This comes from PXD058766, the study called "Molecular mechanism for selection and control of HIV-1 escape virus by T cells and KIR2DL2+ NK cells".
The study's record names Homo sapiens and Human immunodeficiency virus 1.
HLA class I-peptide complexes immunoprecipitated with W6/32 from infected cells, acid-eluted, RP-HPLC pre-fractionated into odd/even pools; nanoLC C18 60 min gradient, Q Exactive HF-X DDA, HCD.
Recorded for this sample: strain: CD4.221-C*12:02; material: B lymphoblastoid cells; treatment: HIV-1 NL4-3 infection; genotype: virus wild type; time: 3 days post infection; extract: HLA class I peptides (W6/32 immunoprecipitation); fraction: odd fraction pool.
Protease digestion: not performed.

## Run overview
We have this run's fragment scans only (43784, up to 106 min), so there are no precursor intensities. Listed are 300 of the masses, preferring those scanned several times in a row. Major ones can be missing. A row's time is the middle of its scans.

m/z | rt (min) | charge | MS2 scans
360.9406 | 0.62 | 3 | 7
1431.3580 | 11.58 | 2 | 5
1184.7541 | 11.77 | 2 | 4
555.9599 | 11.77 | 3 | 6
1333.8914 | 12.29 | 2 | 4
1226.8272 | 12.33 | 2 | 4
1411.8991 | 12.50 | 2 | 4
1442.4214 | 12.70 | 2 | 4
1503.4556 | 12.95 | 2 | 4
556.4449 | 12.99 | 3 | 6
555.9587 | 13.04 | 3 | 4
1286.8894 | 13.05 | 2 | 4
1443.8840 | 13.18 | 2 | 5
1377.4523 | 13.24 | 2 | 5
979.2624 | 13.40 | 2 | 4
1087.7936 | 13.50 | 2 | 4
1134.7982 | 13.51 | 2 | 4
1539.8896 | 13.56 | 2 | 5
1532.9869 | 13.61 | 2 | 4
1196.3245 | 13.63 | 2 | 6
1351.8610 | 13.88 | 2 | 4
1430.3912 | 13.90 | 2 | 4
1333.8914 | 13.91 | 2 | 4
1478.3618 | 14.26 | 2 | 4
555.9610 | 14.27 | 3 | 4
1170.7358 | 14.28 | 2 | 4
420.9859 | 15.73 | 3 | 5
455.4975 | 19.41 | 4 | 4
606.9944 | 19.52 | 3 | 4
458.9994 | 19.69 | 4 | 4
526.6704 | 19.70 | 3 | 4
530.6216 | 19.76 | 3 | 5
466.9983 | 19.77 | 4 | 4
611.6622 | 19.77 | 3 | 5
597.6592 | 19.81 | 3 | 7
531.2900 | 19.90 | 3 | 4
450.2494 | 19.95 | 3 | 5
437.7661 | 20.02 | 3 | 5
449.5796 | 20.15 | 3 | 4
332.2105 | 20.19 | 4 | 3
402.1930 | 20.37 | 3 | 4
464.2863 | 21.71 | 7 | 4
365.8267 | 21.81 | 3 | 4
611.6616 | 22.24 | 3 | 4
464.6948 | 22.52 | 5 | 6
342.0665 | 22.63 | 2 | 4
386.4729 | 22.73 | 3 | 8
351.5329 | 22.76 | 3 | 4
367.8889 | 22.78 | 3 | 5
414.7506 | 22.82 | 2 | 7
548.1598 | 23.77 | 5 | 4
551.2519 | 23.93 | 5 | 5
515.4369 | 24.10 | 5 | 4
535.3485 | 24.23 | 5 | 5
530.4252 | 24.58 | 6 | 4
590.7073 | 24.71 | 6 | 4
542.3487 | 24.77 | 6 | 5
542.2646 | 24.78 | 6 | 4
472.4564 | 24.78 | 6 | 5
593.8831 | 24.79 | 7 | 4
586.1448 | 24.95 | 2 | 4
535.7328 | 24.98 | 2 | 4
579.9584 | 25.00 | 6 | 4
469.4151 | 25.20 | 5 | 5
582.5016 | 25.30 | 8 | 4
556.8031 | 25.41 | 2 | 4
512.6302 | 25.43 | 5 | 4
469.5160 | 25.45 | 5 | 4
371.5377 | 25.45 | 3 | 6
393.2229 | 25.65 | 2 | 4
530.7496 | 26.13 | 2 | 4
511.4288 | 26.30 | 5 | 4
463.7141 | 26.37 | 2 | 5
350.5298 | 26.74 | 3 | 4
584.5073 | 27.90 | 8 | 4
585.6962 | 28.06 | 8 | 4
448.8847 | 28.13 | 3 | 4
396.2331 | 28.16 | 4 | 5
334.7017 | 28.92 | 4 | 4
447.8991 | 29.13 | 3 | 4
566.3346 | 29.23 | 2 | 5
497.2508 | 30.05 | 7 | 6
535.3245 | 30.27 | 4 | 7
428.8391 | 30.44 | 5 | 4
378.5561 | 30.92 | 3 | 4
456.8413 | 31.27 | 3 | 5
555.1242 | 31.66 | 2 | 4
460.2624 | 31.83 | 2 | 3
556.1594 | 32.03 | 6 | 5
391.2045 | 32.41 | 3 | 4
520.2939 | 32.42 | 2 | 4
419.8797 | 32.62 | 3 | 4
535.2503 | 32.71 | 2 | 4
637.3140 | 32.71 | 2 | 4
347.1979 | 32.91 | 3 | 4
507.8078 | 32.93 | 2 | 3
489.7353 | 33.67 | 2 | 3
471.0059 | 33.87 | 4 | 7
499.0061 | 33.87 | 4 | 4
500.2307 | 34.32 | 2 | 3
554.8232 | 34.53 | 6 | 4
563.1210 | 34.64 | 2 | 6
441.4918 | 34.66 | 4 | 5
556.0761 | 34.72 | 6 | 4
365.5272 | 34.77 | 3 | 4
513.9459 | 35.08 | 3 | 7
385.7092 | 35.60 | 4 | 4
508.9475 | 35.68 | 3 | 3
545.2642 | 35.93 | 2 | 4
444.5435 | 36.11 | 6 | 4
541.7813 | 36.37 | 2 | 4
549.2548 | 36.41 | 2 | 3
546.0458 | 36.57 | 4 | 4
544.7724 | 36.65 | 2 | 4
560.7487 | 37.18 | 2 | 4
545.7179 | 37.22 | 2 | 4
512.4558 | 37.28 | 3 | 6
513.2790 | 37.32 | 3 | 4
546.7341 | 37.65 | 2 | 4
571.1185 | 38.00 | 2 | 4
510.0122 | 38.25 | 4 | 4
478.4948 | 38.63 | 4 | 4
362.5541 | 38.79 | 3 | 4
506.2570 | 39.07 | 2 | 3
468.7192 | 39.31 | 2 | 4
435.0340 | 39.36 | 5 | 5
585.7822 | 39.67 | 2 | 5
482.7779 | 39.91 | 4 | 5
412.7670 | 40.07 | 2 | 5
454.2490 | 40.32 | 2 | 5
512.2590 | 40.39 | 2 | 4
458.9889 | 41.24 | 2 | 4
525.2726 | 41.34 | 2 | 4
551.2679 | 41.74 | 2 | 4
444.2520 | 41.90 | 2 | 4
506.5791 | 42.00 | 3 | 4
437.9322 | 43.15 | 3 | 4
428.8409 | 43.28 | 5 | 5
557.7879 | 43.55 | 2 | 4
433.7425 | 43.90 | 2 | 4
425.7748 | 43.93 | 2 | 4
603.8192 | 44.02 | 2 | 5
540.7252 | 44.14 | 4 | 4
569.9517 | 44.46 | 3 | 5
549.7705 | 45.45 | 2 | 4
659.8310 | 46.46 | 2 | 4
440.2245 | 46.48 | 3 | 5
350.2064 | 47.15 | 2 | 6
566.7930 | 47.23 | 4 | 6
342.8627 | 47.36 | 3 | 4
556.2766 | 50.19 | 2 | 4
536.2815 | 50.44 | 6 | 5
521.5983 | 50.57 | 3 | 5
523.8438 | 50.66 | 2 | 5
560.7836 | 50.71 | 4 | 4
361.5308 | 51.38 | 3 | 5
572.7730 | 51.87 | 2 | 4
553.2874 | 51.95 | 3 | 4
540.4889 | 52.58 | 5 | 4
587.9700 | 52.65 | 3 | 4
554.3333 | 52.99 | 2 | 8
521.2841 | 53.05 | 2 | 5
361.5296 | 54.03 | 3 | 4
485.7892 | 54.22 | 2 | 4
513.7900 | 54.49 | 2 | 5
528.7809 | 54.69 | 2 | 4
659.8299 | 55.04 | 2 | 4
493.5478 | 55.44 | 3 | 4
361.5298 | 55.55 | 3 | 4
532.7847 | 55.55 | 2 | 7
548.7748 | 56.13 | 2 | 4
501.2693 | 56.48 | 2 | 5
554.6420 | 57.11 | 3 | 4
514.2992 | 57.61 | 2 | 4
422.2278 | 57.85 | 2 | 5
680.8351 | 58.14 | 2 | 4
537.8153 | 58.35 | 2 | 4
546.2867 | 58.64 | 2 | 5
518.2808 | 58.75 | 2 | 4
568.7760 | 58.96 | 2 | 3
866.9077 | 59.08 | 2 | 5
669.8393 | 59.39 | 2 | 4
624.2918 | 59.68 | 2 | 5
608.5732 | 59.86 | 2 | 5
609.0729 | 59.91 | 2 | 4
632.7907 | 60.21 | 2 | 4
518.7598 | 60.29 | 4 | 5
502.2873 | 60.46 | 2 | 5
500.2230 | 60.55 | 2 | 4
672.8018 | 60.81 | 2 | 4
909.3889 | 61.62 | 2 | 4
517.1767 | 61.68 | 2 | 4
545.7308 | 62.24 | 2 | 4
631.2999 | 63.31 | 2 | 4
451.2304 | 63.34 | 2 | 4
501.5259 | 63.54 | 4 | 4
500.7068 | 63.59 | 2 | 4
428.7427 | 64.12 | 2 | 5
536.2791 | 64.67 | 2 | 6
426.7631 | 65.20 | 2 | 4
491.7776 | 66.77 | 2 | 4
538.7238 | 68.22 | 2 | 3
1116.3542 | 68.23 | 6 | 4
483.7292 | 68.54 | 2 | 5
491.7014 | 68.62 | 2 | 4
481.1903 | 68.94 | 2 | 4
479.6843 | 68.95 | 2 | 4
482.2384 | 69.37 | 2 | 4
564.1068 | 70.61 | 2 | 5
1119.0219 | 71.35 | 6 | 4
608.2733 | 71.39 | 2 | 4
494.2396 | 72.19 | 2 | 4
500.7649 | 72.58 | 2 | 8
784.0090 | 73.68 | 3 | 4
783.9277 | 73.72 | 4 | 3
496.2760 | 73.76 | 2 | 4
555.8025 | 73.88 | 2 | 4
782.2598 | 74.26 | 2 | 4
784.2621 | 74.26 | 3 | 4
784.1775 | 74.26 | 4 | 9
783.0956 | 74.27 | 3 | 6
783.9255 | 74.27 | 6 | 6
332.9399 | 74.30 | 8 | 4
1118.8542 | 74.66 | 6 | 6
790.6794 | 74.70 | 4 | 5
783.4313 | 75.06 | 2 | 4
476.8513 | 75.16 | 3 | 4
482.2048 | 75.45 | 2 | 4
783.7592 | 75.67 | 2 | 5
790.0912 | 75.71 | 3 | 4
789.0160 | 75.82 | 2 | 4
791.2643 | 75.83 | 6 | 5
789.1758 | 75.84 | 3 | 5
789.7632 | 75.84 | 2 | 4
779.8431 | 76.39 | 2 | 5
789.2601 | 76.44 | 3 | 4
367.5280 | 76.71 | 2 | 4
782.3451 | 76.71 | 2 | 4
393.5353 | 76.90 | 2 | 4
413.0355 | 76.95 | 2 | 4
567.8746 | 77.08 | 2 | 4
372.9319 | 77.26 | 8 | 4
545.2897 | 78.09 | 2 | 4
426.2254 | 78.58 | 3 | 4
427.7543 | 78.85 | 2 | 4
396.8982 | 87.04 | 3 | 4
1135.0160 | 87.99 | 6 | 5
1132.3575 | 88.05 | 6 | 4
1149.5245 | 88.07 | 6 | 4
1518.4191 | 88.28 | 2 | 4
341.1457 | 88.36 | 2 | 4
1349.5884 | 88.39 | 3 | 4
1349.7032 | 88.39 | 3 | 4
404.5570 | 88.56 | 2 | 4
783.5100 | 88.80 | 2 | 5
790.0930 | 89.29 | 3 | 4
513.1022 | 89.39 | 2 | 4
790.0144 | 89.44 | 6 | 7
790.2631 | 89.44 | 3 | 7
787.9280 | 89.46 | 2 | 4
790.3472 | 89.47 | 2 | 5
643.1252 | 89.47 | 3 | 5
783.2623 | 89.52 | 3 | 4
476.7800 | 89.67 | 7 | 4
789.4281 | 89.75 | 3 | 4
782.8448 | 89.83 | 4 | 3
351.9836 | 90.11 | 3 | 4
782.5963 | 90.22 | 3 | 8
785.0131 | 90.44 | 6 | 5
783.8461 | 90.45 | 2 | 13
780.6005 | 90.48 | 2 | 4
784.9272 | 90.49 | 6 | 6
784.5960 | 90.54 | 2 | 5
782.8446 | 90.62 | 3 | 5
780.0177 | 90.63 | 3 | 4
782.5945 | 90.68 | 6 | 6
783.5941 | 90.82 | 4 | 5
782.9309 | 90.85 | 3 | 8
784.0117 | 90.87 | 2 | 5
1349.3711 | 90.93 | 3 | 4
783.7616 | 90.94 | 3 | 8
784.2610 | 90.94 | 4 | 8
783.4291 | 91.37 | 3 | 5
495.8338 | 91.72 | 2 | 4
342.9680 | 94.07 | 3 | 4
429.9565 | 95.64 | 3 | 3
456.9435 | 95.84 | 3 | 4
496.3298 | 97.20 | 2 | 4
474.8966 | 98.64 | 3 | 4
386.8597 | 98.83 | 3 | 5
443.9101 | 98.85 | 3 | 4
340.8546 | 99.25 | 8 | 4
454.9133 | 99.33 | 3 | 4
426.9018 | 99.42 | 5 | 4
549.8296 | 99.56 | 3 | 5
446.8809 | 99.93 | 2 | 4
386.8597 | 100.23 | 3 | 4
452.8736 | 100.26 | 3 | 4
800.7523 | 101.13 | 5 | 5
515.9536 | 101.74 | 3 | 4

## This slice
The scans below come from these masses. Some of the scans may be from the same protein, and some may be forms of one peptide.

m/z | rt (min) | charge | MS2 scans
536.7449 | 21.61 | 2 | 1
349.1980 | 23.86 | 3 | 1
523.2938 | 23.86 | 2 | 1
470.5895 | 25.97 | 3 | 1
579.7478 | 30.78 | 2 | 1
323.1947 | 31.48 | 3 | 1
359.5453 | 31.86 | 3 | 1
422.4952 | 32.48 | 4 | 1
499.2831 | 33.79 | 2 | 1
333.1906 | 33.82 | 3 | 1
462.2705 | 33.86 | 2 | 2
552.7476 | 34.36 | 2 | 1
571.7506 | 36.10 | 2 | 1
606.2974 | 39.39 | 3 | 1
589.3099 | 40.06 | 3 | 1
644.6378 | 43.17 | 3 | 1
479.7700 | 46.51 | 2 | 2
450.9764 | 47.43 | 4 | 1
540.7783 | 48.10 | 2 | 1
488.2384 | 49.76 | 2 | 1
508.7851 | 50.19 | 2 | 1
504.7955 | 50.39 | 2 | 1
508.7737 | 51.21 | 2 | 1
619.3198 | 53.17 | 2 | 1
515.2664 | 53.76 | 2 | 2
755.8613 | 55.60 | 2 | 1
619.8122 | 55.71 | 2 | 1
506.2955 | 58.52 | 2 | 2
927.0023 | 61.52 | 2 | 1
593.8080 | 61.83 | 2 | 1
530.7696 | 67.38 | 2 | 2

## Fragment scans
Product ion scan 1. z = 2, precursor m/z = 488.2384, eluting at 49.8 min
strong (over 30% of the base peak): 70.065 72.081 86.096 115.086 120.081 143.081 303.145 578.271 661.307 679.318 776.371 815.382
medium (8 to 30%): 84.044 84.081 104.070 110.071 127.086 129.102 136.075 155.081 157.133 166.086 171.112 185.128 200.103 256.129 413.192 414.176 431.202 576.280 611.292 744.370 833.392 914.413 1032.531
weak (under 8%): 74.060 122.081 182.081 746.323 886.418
Peak assignments:
- 166.086: y1 +F
- 303.145: y2 +H
- 431.202: y3 +Q
- 578.271: y4 +F
- 679.318: y5 +T
- 776.371: y6 +P
- 833.392: y7 +G
- 143.081: b2 +AA
- 200.103: b3 +G
- 413.192: y3-H2O
- 414.176: y3-NH3
- 661.307: y5-H2O
- 815.382: y7-H2O
- 886.418: y8-H2O
- 115.086: a2
- 127.086: int. GP-CO
- 155.081: int. GP
- 256.129: int. GPT
- 611.292: int. PTFQH
- 70.065: Imm-P
- 74.060: Imm-T
- 84.044: Imm-Q-NH3
- 110.071: Imm-H
- 120.081: Imm-F
Candidate sequences:
1. AAGPTFQHF 99%
Protein: Mitochondrial tRNA methylthiotransferase CDK5RAP1 (CDK5RAP1, Q96SZ6)

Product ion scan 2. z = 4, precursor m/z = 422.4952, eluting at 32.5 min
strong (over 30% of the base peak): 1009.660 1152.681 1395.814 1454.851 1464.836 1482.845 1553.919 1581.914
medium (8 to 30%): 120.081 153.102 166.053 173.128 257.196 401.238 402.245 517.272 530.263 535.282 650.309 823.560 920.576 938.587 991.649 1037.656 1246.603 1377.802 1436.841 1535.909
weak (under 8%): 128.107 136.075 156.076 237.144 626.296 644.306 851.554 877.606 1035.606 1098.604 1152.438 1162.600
Peak assignments:
- 535.282: y5
- 650.309: y6 +D
- 851.554: b7
- 938.587: b8 +S
- 1037.656: b9 +V
- 1152.681: b10 +D
- 1395.814: b12 +SR
- 1482.845: b13 +S
- 1581.914: b14 +V
- 517.272: y5-H2O
- 920.576: b8-H2O
- 1377.802: b12-H2O
- 1464.836: b13-H2O
- 823.560: a7
- 1009.660: a9
- 1454.851: a13
- 1553.919: a14
Candidate sequences:
1. SPRRKLISVDSRSVS 99%
Protein: Interleukin-21 receptor (IL21R, Q9HBE5)

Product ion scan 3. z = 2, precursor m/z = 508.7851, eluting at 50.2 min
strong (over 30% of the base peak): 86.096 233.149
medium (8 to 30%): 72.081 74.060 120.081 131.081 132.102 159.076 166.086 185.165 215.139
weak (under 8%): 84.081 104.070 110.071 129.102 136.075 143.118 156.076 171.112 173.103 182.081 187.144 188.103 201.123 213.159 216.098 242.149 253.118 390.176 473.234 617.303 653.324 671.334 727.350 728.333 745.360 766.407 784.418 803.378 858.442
Peak assignments:
- 132.102: y1 +L
- 233.149: y2 +T
- 216.098: b2 +NT
- 473.234: b4 +KE
- 671.334: b6 +PT
- 784.418: b7 +L
- 215.139: y2-H2O
- 653.324: b6-H2O
- 766.407: b7-H2O
- 188.103: a2
- 74.060: Imm-T
- 84.081: Imm-K-NH3
- 86.096: Imm-L/I
Candidate sequences:
1. NTKEPTLTL 99%
Protein: Spermatid perinuclear RNA-binding protein (STRBP, Q96SI9)

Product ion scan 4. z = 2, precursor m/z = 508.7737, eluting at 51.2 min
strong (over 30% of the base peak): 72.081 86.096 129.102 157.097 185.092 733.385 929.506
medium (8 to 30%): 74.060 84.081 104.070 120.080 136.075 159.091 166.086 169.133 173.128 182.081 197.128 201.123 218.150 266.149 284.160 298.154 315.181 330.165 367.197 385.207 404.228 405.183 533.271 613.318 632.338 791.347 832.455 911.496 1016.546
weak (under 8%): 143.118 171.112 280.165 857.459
Peak assignments:
- 218.150: y2 +KA
- 404.228: y3 +W
- 533.271: y4 +E
- 632.338: y5 +V
- 733.385: y6 +T
- 367.197: y6++
- 832.455: y7 +V
- 929.506: y8 +P
- 185.092: b2 +SP
- 284.160: b3 +V
- 385.207: b4 +T
- 613.318: b6 +VE
- 201.123: y2-NH3
- 911.496: y8-H2O
- 266.149: b3-H2O
- 157.097: a2
- 169.133: int. PV-CO
- 197.128: int. PV
- 315.181: int. WK
- 330.165: int. TVE
- 72.081: Imm-V
- 74.060: Imm-T
- 84.081: Imm-K-NH3
- 159.091: Imm-W
Candidate sequences:
1. SPVTVEWKA 99%
Protein: HLA class II histocompatibility antigen, DP beta 1 chain (HLA-DPB1, P04440)

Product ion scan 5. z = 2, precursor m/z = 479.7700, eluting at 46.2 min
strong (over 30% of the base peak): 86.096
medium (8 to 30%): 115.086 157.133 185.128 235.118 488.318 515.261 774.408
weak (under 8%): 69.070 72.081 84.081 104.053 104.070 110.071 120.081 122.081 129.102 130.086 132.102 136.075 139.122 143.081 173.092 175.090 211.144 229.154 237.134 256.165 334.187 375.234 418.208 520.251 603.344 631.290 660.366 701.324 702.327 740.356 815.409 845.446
Peak assignments:
- 132.102: y1 +L
- 375.234: y3 +RS
- 488.318: y4 +I
- 603.344: y5 +D
- 660.366: y6 +G
- 774.408: y7 +N
- 845.446: y8 +A
- 185.128: b2 +IA
- 157.133: a2
- 86.096: Imm-L/I
Candidate sequences:
1. IANGDIRSL 99%
Protein: tRNA-dihydrouridine(20a/20b) synthase [NAD(P)+]-like (DUS4L, O95620)

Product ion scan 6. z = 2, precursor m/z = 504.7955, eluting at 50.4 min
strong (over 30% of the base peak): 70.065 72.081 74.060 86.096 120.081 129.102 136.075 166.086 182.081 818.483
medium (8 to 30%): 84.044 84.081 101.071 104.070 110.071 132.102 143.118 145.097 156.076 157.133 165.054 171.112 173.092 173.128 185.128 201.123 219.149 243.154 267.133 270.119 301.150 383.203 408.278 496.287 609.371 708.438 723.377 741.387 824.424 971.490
Peak assignments:
- 156.076: y1 +H
- 270.119: y2 +N
- 383.203: y3 +L
- 496.287: y4 +I
- 609.371: y5 +I
- 708.438: y6 +V
- 173.092: b2 +TA
- 301.150: b3 +Q
- 74.060: a1
- 145.097: a2
- 72.081: Imm-V
- 84.044: Imm-Q-NH3
- 86.096: Imm-L/I
- 101.071: Imm-Q
- 110.071: Imm-H
Candidate sequences:
1. TAQVIILNH 99%
Protein: Elongation factor 1-alpha 1 (EEF1A1, P68104) (or a close relative)

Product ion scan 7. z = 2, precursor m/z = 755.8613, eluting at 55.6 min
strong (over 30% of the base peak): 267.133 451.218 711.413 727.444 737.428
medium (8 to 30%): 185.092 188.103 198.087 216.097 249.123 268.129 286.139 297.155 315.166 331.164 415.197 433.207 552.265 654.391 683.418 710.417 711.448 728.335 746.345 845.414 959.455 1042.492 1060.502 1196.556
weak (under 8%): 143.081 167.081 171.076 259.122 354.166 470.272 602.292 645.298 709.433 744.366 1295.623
Peak assignments:
- 267.133: y2 +TF
- 354.166: y3 +S
- 451.218: y4 +P
- 552.265: y5 +T
- 1196.556: y11
- 1295.623: y12 +V
- 216.097: b2 +NT
- 315.166: b3 +V
- 959.455: b9
- 1060.502: b10 +T
- 249.123: y2-H2O
- 433.207: y4-H2O
- 198.087: b2-H2O
- 297.155: b3-H2O
- 1042.492: b10-H2O
- 188.103: a2
- 268.129: int. TPS-H2O
- 286.139: int. TPS
Candidate sequences:
1. NTVGSKEGWTPSTF 90%
Protein: G patch domain-containing protein 1 (GPATCH1, Q9BRR8)

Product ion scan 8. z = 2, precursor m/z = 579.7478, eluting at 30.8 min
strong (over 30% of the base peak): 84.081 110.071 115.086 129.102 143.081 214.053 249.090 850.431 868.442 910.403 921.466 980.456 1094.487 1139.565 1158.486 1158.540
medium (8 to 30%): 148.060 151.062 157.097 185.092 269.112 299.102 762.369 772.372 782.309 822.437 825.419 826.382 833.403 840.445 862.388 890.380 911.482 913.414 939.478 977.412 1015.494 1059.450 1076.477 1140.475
Peak assignments:
- 269.112: y2 +SY
- 782.309: y6
- 910.403: y7 +K
- 249.090: b2 +TM[Oxidation]
- 890.380: b7
- 977.412: b8 +S
- 185.092: b2-CH4SO
- 826.382: b7-CH4SO
- 913.414: b8-CH4SO
- 862.388: a7
- 1158.486: prec
- 84.081: Imm-K-NH3
- 110.071: Imm-H
Candidate sequences:
1. TM[Oxidation]KDFNHSY 99%
Protein: Transmembrane protein 50A (TMEM50A, O95807)

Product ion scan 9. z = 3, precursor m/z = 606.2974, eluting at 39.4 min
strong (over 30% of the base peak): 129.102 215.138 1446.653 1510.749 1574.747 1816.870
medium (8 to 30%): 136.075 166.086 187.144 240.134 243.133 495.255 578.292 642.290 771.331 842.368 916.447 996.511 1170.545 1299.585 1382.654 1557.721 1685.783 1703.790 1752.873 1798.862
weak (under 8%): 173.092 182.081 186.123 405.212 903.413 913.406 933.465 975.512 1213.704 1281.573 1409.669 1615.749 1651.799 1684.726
Peak assignments:
- 166.086: y1 +F
- 495.255: y5
- 642.290: y6 +M[Oxidation]
- 771.331: y7 +E
- 842.368: y8 +A
- 913.406: y9 +A
- 1170.545: y11 +KE
- 1299.585: y12 +E
- 1446.653: y13 +F
- 1574.747: y14 +K
- 1703.790: y15 +E
- 243.133: b2 +IE
- 975.512: b8
- 1651.799: b15
- 578.292: y6-CH4SO
- 1281.573: y12-H2O
- 1382.654: y13-CH4SO
- 1510.749: y14-CH4SO
- 1557.721: y14-NH3
- 1685.783: y15-H2O
- 215.138: a2
- 1816.870: prec
- 186.123: int. GK
- 405.212: int. EKF
Candidate sequences:
1. IEKFEKEAAEM[Oxidation]GKGSF 99%
Protein: Elongation factor 1-alpha 1 (EEF1A1, P68104) (or a close relative)

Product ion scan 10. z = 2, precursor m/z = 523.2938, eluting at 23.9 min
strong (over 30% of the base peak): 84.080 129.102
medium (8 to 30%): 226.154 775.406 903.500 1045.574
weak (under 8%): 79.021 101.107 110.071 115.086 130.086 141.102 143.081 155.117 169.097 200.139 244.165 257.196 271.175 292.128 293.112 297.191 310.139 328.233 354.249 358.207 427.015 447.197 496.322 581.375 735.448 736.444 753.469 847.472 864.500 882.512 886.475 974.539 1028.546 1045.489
Peak assignments:
- 310.139: y2 +QY
- 447.197: y3 +H
- 775.406: y6 +SKI
- 903.500: y7 +K
- 974.539: y8 +A
- 143.081: b2 +AA
- 271.175: b3 +K
- 358.207: b4 +S
- 736.444: b7 +KIH
- 864.500: b8 +Q
- 292.128: y2-H2O
- 293.112: y2-NH3
- 886.475: y7-NH3
- 581.375: b6-H2O
- 847.472: b8-NH3
- 115.086: a2
- 1045.574: prec
- 84.080: Imm-K-NH3
- 101.107: Imm-K
- 110.071: Imm-H
Candidate sequences:
1. AAKSKIHQY 99%
Protein: CCR4-NOT transcription complex subunit 10 (CNOT10, Q9H9A5)

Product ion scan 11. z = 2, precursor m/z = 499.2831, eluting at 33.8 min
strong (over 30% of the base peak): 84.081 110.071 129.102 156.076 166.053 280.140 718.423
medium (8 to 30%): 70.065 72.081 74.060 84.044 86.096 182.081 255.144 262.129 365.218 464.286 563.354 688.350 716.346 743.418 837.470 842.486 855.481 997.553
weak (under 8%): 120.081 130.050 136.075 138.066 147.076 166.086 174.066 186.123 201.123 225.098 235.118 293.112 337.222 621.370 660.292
Peak assignments:
- 156.076: y1 +H
- 255.144: y2 +V
- 621.370: y6
- 718.423: y7 +P
- 855.481: y8 +H
- 280.140: b3 +AAH
- 743.418: b8
- 842.486: b9 +V
- 138.066: y1-H2O
- 262.129: b3-H2O
- 997.553: prec
- 235.118: int. HP
- 365.218: int. PGPI
- 464.286: int. PGPIV
- 563.354: int. PGPIVV
- 70.065: Imm-P
- 72.081: Imm-V
- 86.096: Imm-L/I
- 110.071: Imm-H
Candidate sequences:
1. AAHPGPIVVH 99%
Protein: Tyrosine-protein phosphatase non-receptor type 7 (PTPN7, P35236)

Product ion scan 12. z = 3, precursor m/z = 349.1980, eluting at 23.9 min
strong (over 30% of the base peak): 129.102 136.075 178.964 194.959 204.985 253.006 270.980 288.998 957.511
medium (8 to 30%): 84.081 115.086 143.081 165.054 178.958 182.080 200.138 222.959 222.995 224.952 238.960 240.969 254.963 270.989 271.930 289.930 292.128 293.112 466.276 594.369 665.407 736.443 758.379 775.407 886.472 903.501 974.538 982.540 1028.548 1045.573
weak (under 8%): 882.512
The same neutral mass as scan 10, at another charge and at about the same time. The peaks in common include that scan's b2, b7, y6, y7 and y8.
Peak assignments:
- 182.080: y1 +Y
- 775.407: y6
- 903.501: y7 +K
- 974.538: y8 +A
- 143.081: b2 +AA
- 736.443: b7
- 292.128: y2-H2O
- 293.112: y2-NH3
- 758.379: y6-NH3
- 886.472: y7-NH3
- 957.511: y8-NH3
- 115.086: a2
- 1045.573: prec
- 466.276: int. SKIH
- 84.081: Imm-K-NH3
- 136.075: Imm-Y
Candidate sequences:
1. AAKSKIHQY 99%
Protein: CCR4-NOT transcription complex subunit 10 (CNOT10, Q9H9A5)

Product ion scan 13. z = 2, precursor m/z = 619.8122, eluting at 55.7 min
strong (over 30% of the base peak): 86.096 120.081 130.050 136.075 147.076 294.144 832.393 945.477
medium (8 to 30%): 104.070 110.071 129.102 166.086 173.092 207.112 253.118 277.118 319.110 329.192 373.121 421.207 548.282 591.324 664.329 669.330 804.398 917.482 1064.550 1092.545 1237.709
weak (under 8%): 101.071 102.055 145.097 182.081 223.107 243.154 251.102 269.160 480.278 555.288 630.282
Peak assignments:
- 147.076: y1 +Q
- 294.144: y2 +F
- 329.192: b3 +RAT
- 555.288: b5 +PE
- 669.330: b6 +N
- 832.393: b7 +Y
- 945.477: b8 +L
- 1092.545: b9 +F
- 130.050: y1-NH3
- 277.118: y2-NH3
- 804.398: a7
- 917.482: a8
- 1064.550: a9
- 145.097: int. AT-CO
- 173.092: int. AT
- 86.096: Imm-L/I
- 101.071: Imm-Q
- 102.055: Imm-E
- 120.081: Imm-F
- 136.075: Imm-Y
Candidate sequences:
1. RATPENYLFQ 99%
Protein: HLA class II histocompatibility antigen, DP beta 1 chain (HLA-DPB1, P04440)

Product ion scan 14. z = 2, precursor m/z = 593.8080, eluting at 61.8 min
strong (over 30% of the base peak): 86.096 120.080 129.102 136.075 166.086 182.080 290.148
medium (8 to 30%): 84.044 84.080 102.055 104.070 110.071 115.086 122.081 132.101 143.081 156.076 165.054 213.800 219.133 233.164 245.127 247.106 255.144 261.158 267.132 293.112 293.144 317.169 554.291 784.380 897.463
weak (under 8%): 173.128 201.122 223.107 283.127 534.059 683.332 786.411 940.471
Peak assignments:
- 156.076: y1 +H
- 255.144: y2 +V
- 554.291: y5 +GLE
- 683.332: y6 +E
- 784.380: y7 +T
- 897.463: y8 +I
- 143.081: b2 +AA
- 290.148: b3 +F
- 115.086: a2
- 233.164: int. FI-CO
- 261.158: int. FI
- 84.044: Imm-E-H2O
- 86.096: Imm-L/I
- 102.055: Imm-E
- 110.071: Imm-H
- 120.080: Imm-F
Candidate sequences:
1. AAFITEGLEVH 99%
Protein: Lon protease homolog, mitochondrial (LONP1, P36776)

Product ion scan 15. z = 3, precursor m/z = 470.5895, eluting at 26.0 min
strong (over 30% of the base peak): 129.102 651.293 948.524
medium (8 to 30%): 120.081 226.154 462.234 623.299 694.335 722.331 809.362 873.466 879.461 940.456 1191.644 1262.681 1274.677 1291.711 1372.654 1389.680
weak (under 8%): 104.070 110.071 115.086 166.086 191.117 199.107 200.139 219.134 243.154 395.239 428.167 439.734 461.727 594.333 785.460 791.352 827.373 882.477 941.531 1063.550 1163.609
Peak assignments:
- 594.333: y4
- 948.524: y7 +PEK
- 1063.550: y8 +D
- 1191.644: y9 +K
- 1262.681: y10 +A
- 462.234: b4
- 191.117: a2
- 120.081: Imm-F
Candidate sequences:
1. FAKDPEKQKRY 99%
Protein: G patch domain-containing protein 1 (GPATCH1, Q9BRR8)

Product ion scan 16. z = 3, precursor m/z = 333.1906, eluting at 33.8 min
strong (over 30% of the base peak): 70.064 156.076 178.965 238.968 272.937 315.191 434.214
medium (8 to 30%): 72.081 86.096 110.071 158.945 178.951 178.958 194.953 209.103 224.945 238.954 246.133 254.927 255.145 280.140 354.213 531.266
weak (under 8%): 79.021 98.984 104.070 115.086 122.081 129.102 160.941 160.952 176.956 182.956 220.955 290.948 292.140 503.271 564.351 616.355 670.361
The same neutral mass as scan 11, in a different charge state and at about the same time. Shared peaks include that scan's b3, y1 and y2.
Peak assignments:
- 156.076: y1 +H
- 255.145: y2 +V
- 354.213: y3 +V
- 564.351: y5 +PI
- 280.140: b3 +AAH
- 434.214: b5 +PG
- 531.266: b6 +P
- 115.086: a2
- 503.271: a6
- 292.140: int. HPG
- 70.064: Imm-P
- 72.081: Imm-V
- 86.096: Imm-L/I
- 110.071: Imm-H
Candidate sequences:
1. AAHPGPIVVH 99%
Protein: Tyrosine-protein phosphatase non-receptor type 7 (PTPN7, P35236)

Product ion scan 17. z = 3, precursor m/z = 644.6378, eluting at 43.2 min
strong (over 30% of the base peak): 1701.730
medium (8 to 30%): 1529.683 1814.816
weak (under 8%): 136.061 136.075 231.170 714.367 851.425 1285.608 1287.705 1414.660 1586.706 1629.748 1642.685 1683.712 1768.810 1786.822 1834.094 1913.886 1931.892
Peak assignments:
- 231.170: y2 +LV
- 714.367: b7
- 851.425: b8 +H
- 1285.608: b11 +YRD
- 1414.660: b12 +E
- 1529.683: b13 +D
- 1586.706: b14 +G
- 1701.730: b15 +D
- 1814.816: b16 +L
- 1683.712: b15-H2O
- 1786.822: a16
- 1931.892: prec
- 136.075: Imm-Y
Candidate sequences:
1. RPGGFQAHYRDEDGDLV 99%
Protein: Sequestosome-1 (SQSTM1, Q13501)

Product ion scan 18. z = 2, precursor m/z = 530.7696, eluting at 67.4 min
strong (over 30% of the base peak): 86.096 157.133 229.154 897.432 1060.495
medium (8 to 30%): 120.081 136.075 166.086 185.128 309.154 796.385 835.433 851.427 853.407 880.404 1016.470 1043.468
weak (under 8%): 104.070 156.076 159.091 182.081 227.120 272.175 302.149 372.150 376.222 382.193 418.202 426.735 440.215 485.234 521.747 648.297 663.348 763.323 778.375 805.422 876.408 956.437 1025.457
Peak assignments:
- 156.076: y1 +H
- 372.150: y3 +TD
- 485.234: y4 +L
- 648.297: y5 +Y
- 763.323: y6 +D
- 876.408: y7 +I
- 185.128: b2 +AI
- 157.133: a2
- 86.096: Imm-L/I
- 136.075: Imm-Y
Candidate sequences:
1. AIIDYLTDH 99%
Protein: tRNA-dihydrouridine(20a/20b) synthase [NAD(P)+]-like (DUS4L, O95620)

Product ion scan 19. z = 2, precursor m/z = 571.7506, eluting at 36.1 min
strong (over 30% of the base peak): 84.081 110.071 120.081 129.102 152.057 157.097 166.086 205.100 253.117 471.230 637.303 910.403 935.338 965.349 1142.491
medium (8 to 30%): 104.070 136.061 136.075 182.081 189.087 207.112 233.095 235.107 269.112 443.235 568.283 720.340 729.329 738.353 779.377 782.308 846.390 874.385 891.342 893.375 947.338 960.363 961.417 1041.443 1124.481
Compared with scan 8, the neutral mass is about 15.99 Da lighter. The peaks in common include scan 8's y2, y6 and y7. Moved by the same mass: scan 8's b2 to 233.095, b7 to 874.385, b8 to 961.417.
Peak assignments:
- 182.081: y1 +Y
- 269.112: y2 +S
- 782.308: y6
- 910.403: y7 +K
- 1041.443: y8 +M
- 233.095: b2 +TM
- 874.385: b7
- 961.417: b8 +S
- 893.375: y7-NH3
- 205.100: a2
- 846.390: a7
- 1142.491: prec
- 84.081: Imm-K-NH3
- 110.071: Imm-H
- 120.081: Imm-F
- 136.075: Imm-Y
Candidate sequences:
1. TMKDFNHSY 99%
Protein: Transmembrane protein 50A (TMEM50A, O95807)

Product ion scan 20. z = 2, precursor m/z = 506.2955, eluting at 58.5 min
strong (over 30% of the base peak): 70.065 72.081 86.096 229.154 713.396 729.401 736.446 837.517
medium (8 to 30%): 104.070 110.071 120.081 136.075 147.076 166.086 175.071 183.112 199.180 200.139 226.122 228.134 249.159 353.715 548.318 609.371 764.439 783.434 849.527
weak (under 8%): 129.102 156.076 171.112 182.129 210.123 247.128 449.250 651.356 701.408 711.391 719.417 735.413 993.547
Peak assignments:
- 229.154: y2 +PL
- 837.517: y7
- 175.071: b2 +SS
- 783.434: b7
- 147.076: a2
- 609.371: int. PERIL
- 70.065: Imm-P
- 86.096: Imm-L/I
Candidate sequences:
1. SSPERILPL 30%
Protein: Butyrophilin subfamily 2 member A2 (BTN2A2, Q8WVV5), if the peptide is right

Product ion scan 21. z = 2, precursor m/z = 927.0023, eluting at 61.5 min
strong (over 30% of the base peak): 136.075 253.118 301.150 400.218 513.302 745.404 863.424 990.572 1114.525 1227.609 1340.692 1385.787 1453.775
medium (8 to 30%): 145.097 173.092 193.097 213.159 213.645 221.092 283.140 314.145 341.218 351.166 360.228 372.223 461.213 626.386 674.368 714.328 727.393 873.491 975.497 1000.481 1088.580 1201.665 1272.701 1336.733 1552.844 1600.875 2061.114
Relative to scan 6, the neutral mass is about 844.41 Da heavier. Shared peaks include that scan's b2 and b3. Shifted by that mass: that scan's y1 to 1000.481 (y10 here), y2 to 1114.525 (y11 here), y3 to 1227.609 (y12 here), y4 to 1340.692 (y13 here), y5 to 1453.775 (y14 here).
Peak assignments:
- 253.118: y2 +YA
- 863.424: y9
- 1000.481: y10 +H
- 1114.525: y11 +N
- 1227.609: y12 +L
- 1340.692: y13 +I
- 1453.775: y14 +I
- 727.393: y14++
- 1552.844: y15 +V
- 173.092: b2 +TA
- 301.150: b3 +Q
- 400.218: b4 +V
- 513.302: b5 +I
- 626.386: b6 +I
- 990.572: b9 +LNH
- 1272.701: b12 +PGQ
- 1385.787: b13 +I
- 1600.875: b16 +SAG
- 283.140: b3-H2O
- 145.097: a2
- 372.223: a4
- 193.097: int. GY-CO
- 213.159: int. VI
- 221.092: int. GY
- 341.218: int. QVI
- 136.075: Imm-Y
Candidate sequences:
1. TAQVIILNHPGQISAGYA 99%
Protein: Elongation factor 1-alpha 1 (EEF1A1, P68104) (or a close relative)

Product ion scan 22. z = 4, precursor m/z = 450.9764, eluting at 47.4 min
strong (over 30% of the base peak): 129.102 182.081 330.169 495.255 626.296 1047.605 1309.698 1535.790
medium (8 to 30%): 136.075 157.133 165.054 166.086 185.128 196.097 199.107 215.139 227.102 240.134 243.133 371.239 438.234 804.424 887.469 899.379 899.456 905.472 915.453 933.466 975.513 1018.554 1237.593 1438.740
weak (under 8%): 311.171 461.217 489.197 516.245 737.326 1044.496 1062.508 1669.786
Compared with scan 9, the neutral mass is about 15.99 Da lighter. Recurring here: scan 9's b2, b8, y1 and y5. Shifted by that mass: scan 9's y6 to 626.296.
Peak assignments:
- 166.086: y1 +F
- 438.234: y4 +KGS
- 495.255: y5 +G
- 626.296: y6 +M
- 243.133: b2 +IE
- 975.513: b8
- 737.326: y7-H2O
- 1669.786: y15-H2O
- 215.139: a2
Candidate sequences:
1. IEKFEKEAAEMGKGSF 90%
Protein: Elongation factor 1-alpha 1 (EEF1A1, P68104) (or a close relative)

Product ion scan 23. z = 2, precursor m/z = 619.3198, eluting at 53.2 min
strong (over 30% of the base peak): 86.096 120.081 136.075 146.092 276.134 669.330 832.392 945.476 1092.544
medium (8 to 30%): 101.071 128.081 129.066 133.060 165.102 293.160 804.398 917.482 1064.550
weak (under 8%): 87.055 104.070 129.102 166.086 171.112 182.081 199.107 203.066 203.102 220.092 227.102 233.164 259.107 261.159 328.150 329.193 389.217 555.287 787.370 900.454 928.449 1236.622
Relative to scan 13, this peptide measures about 0.98 Da lighter. Recurring here: scan 13's b3, b5, b6, b7, b8 and b9. Moved by the same mass: that scan's y1 to 146.092, y2 to 293.160.
Peak assignments:
- 146.092: y1 +Q-[Amidated]
- 293.160: y2 +F
- 329.193: b3 +RAT
- 555.287: b5 +PE
- 669.330: b6 +N
- 832.392: b7 +Y
- 945.476: b8 +L
- 1092.544: b9 +F
- 128.081: y1-H2O
- 129.066: y1-NH3
- 276.134: y2-NH3
- 389.217: y3-NH3
- 928.449: b8-NH3
- 804.398: a7
- 917.482: a8
- 1064.550: a9
- 171.112: int. TP-CO
- 199.107: int. TP
- 227.102: int. PE
- 233.164: int. LF-CO
- 261.159: int. LF
- 328.150: int. TPE
- 86.096: Imm-L/I
- 87.055: Imm-N
- 101.071: Imm-Q
- 120.081: Imm-F
- 136.075: Imm-Y
Candidate sequences:
1. RATPENYLFQ-[Amidated] 99%
Protein: HLA class II histocompatibility antigen, DP beta 1 chain (HLA-DPB1, P04440)

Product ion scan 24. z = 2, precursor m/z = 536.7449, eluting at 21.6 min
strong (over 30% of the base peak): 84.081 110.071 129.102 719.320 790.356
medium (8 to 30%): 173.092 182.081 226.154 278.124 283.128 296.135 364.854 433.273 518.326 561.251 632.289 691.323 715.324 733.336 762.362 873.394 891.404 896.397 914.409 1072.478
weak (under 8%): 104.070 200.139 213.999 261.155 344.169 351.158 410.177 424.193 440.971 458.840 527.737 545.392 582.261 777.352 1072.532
Peak assignments:
- 182.081: y1 +Y
- 283.128: y2 +T
- 777.352: y7
- 914.409: y8 +H
- 296.135: b3 +SAH
- 410.177: b4 +N
- 582.261: b6 +AT
- 719.320: b7 +H
- 790.356: b8 +A
- 891.404: b9 +T
- 896.397: y8-H2O
- 278.124: b3-H2O
- 351.158: b7-H2O++
- 873.394: b9-H2O
- 691.323: a7
- 762.362: a8
- 527.737: prec-H2O++
- 1072.478: prec
- 173.092: int. AT
- 424.193: int. HNAT
- 110.071: Imm-H
Candidate sequences:
1. SAHNATHATY 99%
Protein: Interleukin-21 receptor (IL21R, Q9HBE5)

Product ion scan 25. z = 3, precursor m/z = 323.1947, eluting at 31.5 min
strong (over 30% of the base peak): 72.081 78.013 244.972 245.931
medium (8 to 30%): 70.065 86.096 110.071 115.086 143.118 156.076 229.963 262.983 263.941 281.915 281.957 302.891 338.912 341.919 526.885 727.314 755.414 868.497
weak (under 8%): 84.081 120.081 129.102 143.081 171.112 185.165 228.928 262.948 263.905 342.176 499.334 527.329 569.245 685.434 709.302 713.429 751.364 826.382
Peak assignments:
- 156.076: y1 +H
- 342.176: y3 +SV
- 755.414: y7
- 868.497: y8 +I
- 527.329: b5
- 713.429: b7 +VS
- 185.165: a2
- 499.334: a5
- 685.434: a7
- 72.081: Imm-V
- 86.096: Imm-L/I
- 110.071: Imm-H
Candidate sequences:
1. VIRSAVSVH 99%
Protein: ATP synthase peripheral stalk subunit F6, mitochondrial (ATP5PF, P18859)

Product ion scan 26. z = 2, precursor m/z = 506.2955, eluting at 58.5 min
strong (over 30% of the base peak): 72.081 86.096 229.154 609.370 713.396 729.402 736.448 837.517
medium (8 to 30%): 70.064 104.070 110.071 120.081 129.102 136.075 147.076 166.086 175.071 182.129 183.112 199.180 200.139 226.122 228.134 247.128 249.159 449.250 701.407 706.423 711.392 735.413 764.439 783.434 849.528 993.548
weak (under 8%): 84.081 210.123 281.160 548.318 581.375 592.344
Peak assignments: -
Candidate sequences: unassigned

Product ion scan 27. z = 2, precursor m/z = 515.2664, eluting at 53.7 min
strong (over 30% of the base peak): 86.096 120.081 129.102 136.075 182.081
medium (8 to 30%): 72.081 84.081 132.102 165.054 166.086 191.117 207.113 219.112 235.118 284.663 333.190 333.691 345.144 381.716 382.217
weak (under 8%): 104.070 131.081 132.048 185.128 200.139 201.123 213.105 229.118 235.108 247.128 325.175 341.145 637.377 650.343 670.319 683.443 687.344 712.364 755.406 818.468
Peak assignments:
- 182.081: y1 +Y
- 200.139: b2 +KA
- 185.128: int. AL
- 207.113: int. SF-CO
- 235.108: int. SF
- 72.081: Imm-V
- 84.081: Imm-K-NH3
- 86.096: Imm-L/I
- 120.081: Imm-F
- 136.075: Imm-Y
Candidate sequences:
1. KALVSFSDY 90%
Protein: DNA-directed RNA polymerase I subunit RPA2 (POLR1B, Q9H9Y6)

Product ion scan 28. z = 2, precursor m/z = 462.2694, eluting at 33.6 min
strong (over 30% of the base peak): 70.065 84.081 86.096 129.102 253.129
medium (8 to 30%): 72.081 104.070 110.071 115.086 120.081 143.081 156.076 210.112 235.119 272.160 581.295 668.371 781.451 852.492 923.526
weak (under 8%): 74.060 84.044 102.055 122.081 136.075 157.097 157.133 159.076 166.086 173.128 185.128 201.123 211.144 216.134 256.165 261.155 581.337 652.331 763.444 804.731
Peak assignments:
- 156.076: y1 +H
- 253.129: y2 +P
- 581.337: y5 +KSI
- 668.371: y6 +S
- 781.451: y7 +L
- 852.492: y8 +A
- 143.081: b2 +AA
- 256.165: b3 +L
- 235.119: y2-H2O
- 763.444: y7-H2O
- 115.086: a2
- 923.526: prec
- 157.133: int. AL-CO
- 173.128: int. LS-CO
- 185.128: int. AL
- 201.123: int. LS
- 211.144: int. IP
- 216.134: int. SK
- 272.160: int. ALS
- 70.065: Imm-P
- 84.081: Imm-K-NH3
- 86.096: Imm-L/I
- 110.071: Imm-H
Candidate sequences:
1. AALSKSIPH 99%
Protein: Transmembrane protein 135 (TMEM135, Q86UB9)

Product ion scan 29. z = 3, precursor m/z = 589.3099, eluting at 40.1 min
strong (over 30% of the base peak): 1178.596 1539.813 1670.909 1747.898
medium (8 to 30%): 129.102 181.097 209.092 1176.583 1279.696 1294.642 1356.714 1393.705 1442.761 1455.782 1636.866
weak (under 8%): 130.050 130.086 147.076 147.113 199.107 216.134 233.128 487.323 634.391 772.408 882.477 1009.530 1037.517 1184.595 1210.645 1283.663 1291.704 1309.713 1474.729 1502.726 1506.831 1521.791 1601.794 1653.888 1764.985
Peak assignments:
- 147.113: y1 +K
- 1279.696: y10
- 1442.761: y11 +Y
- 1539.813: y12 +P
- 1636.866: y13 +P
- 129.102: y1-H2O
- 130.086: y1-NH3
- 1521.791: y12-H2O
- 209.092: b2-H2O
- 1502.726: b12-H2O
- 1601.794: b13-H2O
- 199.107: a2
Candidate sequences:
1. EPPYSQKRYEEIVK 90%
Protein: Elongation factor 1-alpha 1 (EEF1A1, P68104) (or a close relative)

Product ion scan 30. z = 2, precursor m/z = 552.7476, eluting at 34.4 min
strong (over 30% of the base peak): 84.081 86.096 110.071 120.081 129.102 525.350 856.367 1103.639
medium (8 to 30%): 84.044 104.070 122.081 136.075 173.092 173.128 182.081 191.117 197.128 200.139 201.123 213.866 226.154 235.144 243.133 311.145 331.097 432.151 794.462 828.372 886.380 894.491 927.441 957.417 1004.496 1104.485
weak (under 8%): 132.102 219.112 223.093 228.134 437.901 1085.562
Peak assignments:
- 886.380: y7
- 957.417: y8 +A
- 219.112: b2 +FA
- 856.367: b7
- 191.117: a2
- 828.372: a7
- 1104.485: prec
- 110.071: Imm-H
- 120.081: Imm-F
Candidate sequences:
1. FANDDRHVM 90%
Protein: Spermatid perinuclear RNA-binding protein (STRBP, Q96SI9)

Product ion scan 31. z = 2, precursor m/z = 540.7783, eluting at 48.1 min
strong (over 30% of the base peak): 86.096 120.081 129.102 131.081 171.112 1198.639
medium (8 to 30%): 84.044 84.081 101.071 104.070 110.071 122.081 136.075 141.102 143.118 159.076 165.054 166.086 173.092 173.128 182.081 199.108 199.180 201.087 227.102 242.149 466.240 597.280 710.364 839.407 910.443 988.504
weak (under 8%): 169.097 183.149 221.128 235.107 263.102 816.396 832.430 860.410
Peak assignments:
- 182.081: y1 +Y
- 466.240: y3 +QR
- 597.280: y4 +M
- 710.364: y5 +I
- 839.407: y6 +E
- 910.443: y7 +A
- 171.112: b2 +VA
- 242.149: b3 +A
- 143.118: a2
- 84.044: Imm-E-H2O
- 86.096: Imm-L/I
- 101.071: Imm-Q
- 136.075: Imm-Y
Candidate sequences:
1. VAAEIMQRY 99%
Protein: E3 ubiquitin-protein ligase RNF144A (RNF144A, P50876)

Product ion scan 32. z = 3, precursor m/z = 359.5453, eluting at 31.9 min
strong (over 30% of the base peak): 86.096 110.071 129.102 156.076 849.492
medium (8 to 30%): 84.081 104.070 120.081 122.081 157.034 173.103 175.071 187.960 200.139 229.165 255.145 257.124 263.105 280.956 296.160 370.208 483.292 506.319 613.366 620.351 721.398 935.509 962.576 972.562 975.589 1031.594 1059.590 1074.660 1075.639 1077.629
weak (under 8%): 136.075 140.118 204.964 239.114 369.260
Peak assignments:
- 156.076: y1 +H
- 257.124: y2 +T
- 370.208: y3 +L
- 483.292: y4 +L
- 620.351: y5 +H
- 721.398: y6 +T
- 849.492: y7 +K
- 962.576: y8 +L
- 239.114: y2-H2O
- 200.139: a2
- 84.081: Imm-K-NH3
- 86.096: Imm-L/I
- 110.071: Imm-H
Candidate sequences:
1. NLKTHLLTH 50%
2. NLKTHILTH 50%
Mass alone cannot separate the I and L versions.
Protein: Protein odd-skipped-related 2 (OSR2, Q8N2R0) (or a close relative)

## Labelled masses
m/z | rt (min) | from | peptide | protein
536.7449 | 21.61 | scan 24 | SAHNATHATY | IL21R
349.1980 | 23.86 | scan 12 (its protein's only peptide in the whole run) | AAKSKIHQY | CNOT10 (rests on one peptide)
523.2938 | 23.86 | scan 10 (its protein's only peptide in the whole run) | AAKSKIHQY | CNOT10 (rests on one peptide)
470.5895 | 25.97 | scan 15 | FAKDPEKQKRY | GPATCH1
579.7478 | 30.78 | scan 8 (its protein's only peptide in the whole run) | TM[Oxidation]KDFNHSY | TMEM50A (rests on one peptide)
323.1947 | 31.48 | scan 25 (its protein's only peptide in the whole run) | VIRSAVSVH | ATP5PF (rests on one peptide)
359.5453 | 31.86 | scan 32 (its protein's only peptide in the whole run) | NLKTHLLTH (I or L uncertain) | OSR2 (or a close relative) (rests on one peptide)
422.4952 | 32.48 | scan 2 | SPRRKLISVDSRSVS | IL21R
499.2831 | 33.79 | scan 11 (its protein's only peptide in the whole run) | AAHPGPIVVH | PTPN7 (rests on one peptide)
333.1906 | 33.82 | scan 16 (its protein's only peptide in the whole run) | AAHPGPIVVH | PTPN7 (rests on one peptide)
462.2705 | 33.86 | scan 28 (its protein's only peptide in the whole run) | AALSKSIPH | TMEM135 (rests on one peptide)
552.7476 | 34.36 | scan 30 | FANDDRHVM | STRBP
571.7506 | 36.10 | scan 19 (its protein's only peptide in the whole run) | TMKDFNHSY | TMEM50A (rests on one peptide)
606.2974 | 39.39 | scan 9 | IEKFEKEAAEM[Oxidation]GKGSF | EEF1A1 (or a close relative)
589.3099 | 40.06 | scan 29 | EPPYSQKRYEEIVK | EEF1A1 (or a close relative)
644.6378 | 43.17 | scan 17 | RPGGFQAHYRDEDGDLV | SQSTM1
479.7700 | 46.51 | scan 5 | IANGDIRSL | DUS4L
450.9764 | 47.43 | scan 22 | IEKFEKEAAEMGKGSF | EEF1A1 (or a close relative)
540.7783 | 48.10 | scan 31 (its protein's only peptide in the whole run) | VAAEIMQRY | RNF144A (rests on one peptide)
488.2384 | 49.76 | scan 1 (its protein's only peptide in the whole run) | AAGPTFQHF | CDK5RAP1 (rests on one peptide)
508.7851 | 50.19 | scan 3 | NTKEPTLTL | STRBP
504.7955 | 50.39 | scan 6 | TAQVIILNH | EEF1A1 (or a close relative)
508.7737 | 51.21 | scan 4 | SPVTVEWKA | HLA-DPB1
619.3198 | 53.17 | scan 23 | RATPENYLFQ-[Amidated] | HLA-DPB1
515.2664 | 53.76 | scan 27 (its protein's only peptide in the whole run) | KALVSFSDY | POLR1B (rests on one peptide)
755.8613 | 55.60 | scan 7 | NTVGSKEGWTPSTF | GPATCH1
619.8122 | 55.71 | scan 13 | RATPENYLFQ | HLA-DPB1
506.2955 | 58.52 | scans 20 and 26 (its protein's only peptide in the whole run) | SSPERILPL (only a guess) | BTN2A2, if the peptide is right (rests on one peptide)
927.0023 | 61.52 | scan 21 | TAQVIILNHPGQISAGYA | EEF1A1 (or a close relative)
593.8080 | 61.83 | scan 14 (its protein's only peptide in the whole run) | AAFITEGLEVH | LONP1 (rests on one peptide)
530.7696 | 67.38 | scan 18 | AIIDYLTDH | DUS4L

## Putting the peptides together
- Scans 2 and 24: 2 peptides of Interleukin-21 receptor (IL21R, Q9HBE5). These scans cover residues 70-79 and 170-184 of its 538 residues.
- Scans 3 and 30: 2 peptides of Spermatid perinuclear RNA-binding protein (STRBP, Q96SI9). These scans cover residues 7-15 and 152-160 of its 672 residues.
- Scans 4, 13 and 23: 2 peptides of HLA class II histocompatibility antigen, DP beta 1 chain (HLA-DPB1, P04440). These scans cover residues 30-39 and 209-217 of its 258 residues.
- Scans 5 and 18: 2 peptides of tRNA-dihydrouridine(20a/20b) synthase [NAD(P)+]-like (DUS4L, O95620). These scans cover residues 214-222 and 306-314 of its 317 residues.
- Scans 6, 9, 21, 22 and 29: 4 peptides of Elongation factor 1-alpha 1 (EEF1A1, P68104). These scans cover residues 39-54, 159-172 and 341-358 of its 462 residues. Each could also come from a close relative.
- Scans 7 and 15: 2 peptides of G patch domain-containing protein 1 (GPATCH1, Q9BRR8). These scans cover residues 63-76 and 506-516 of its 931 residues.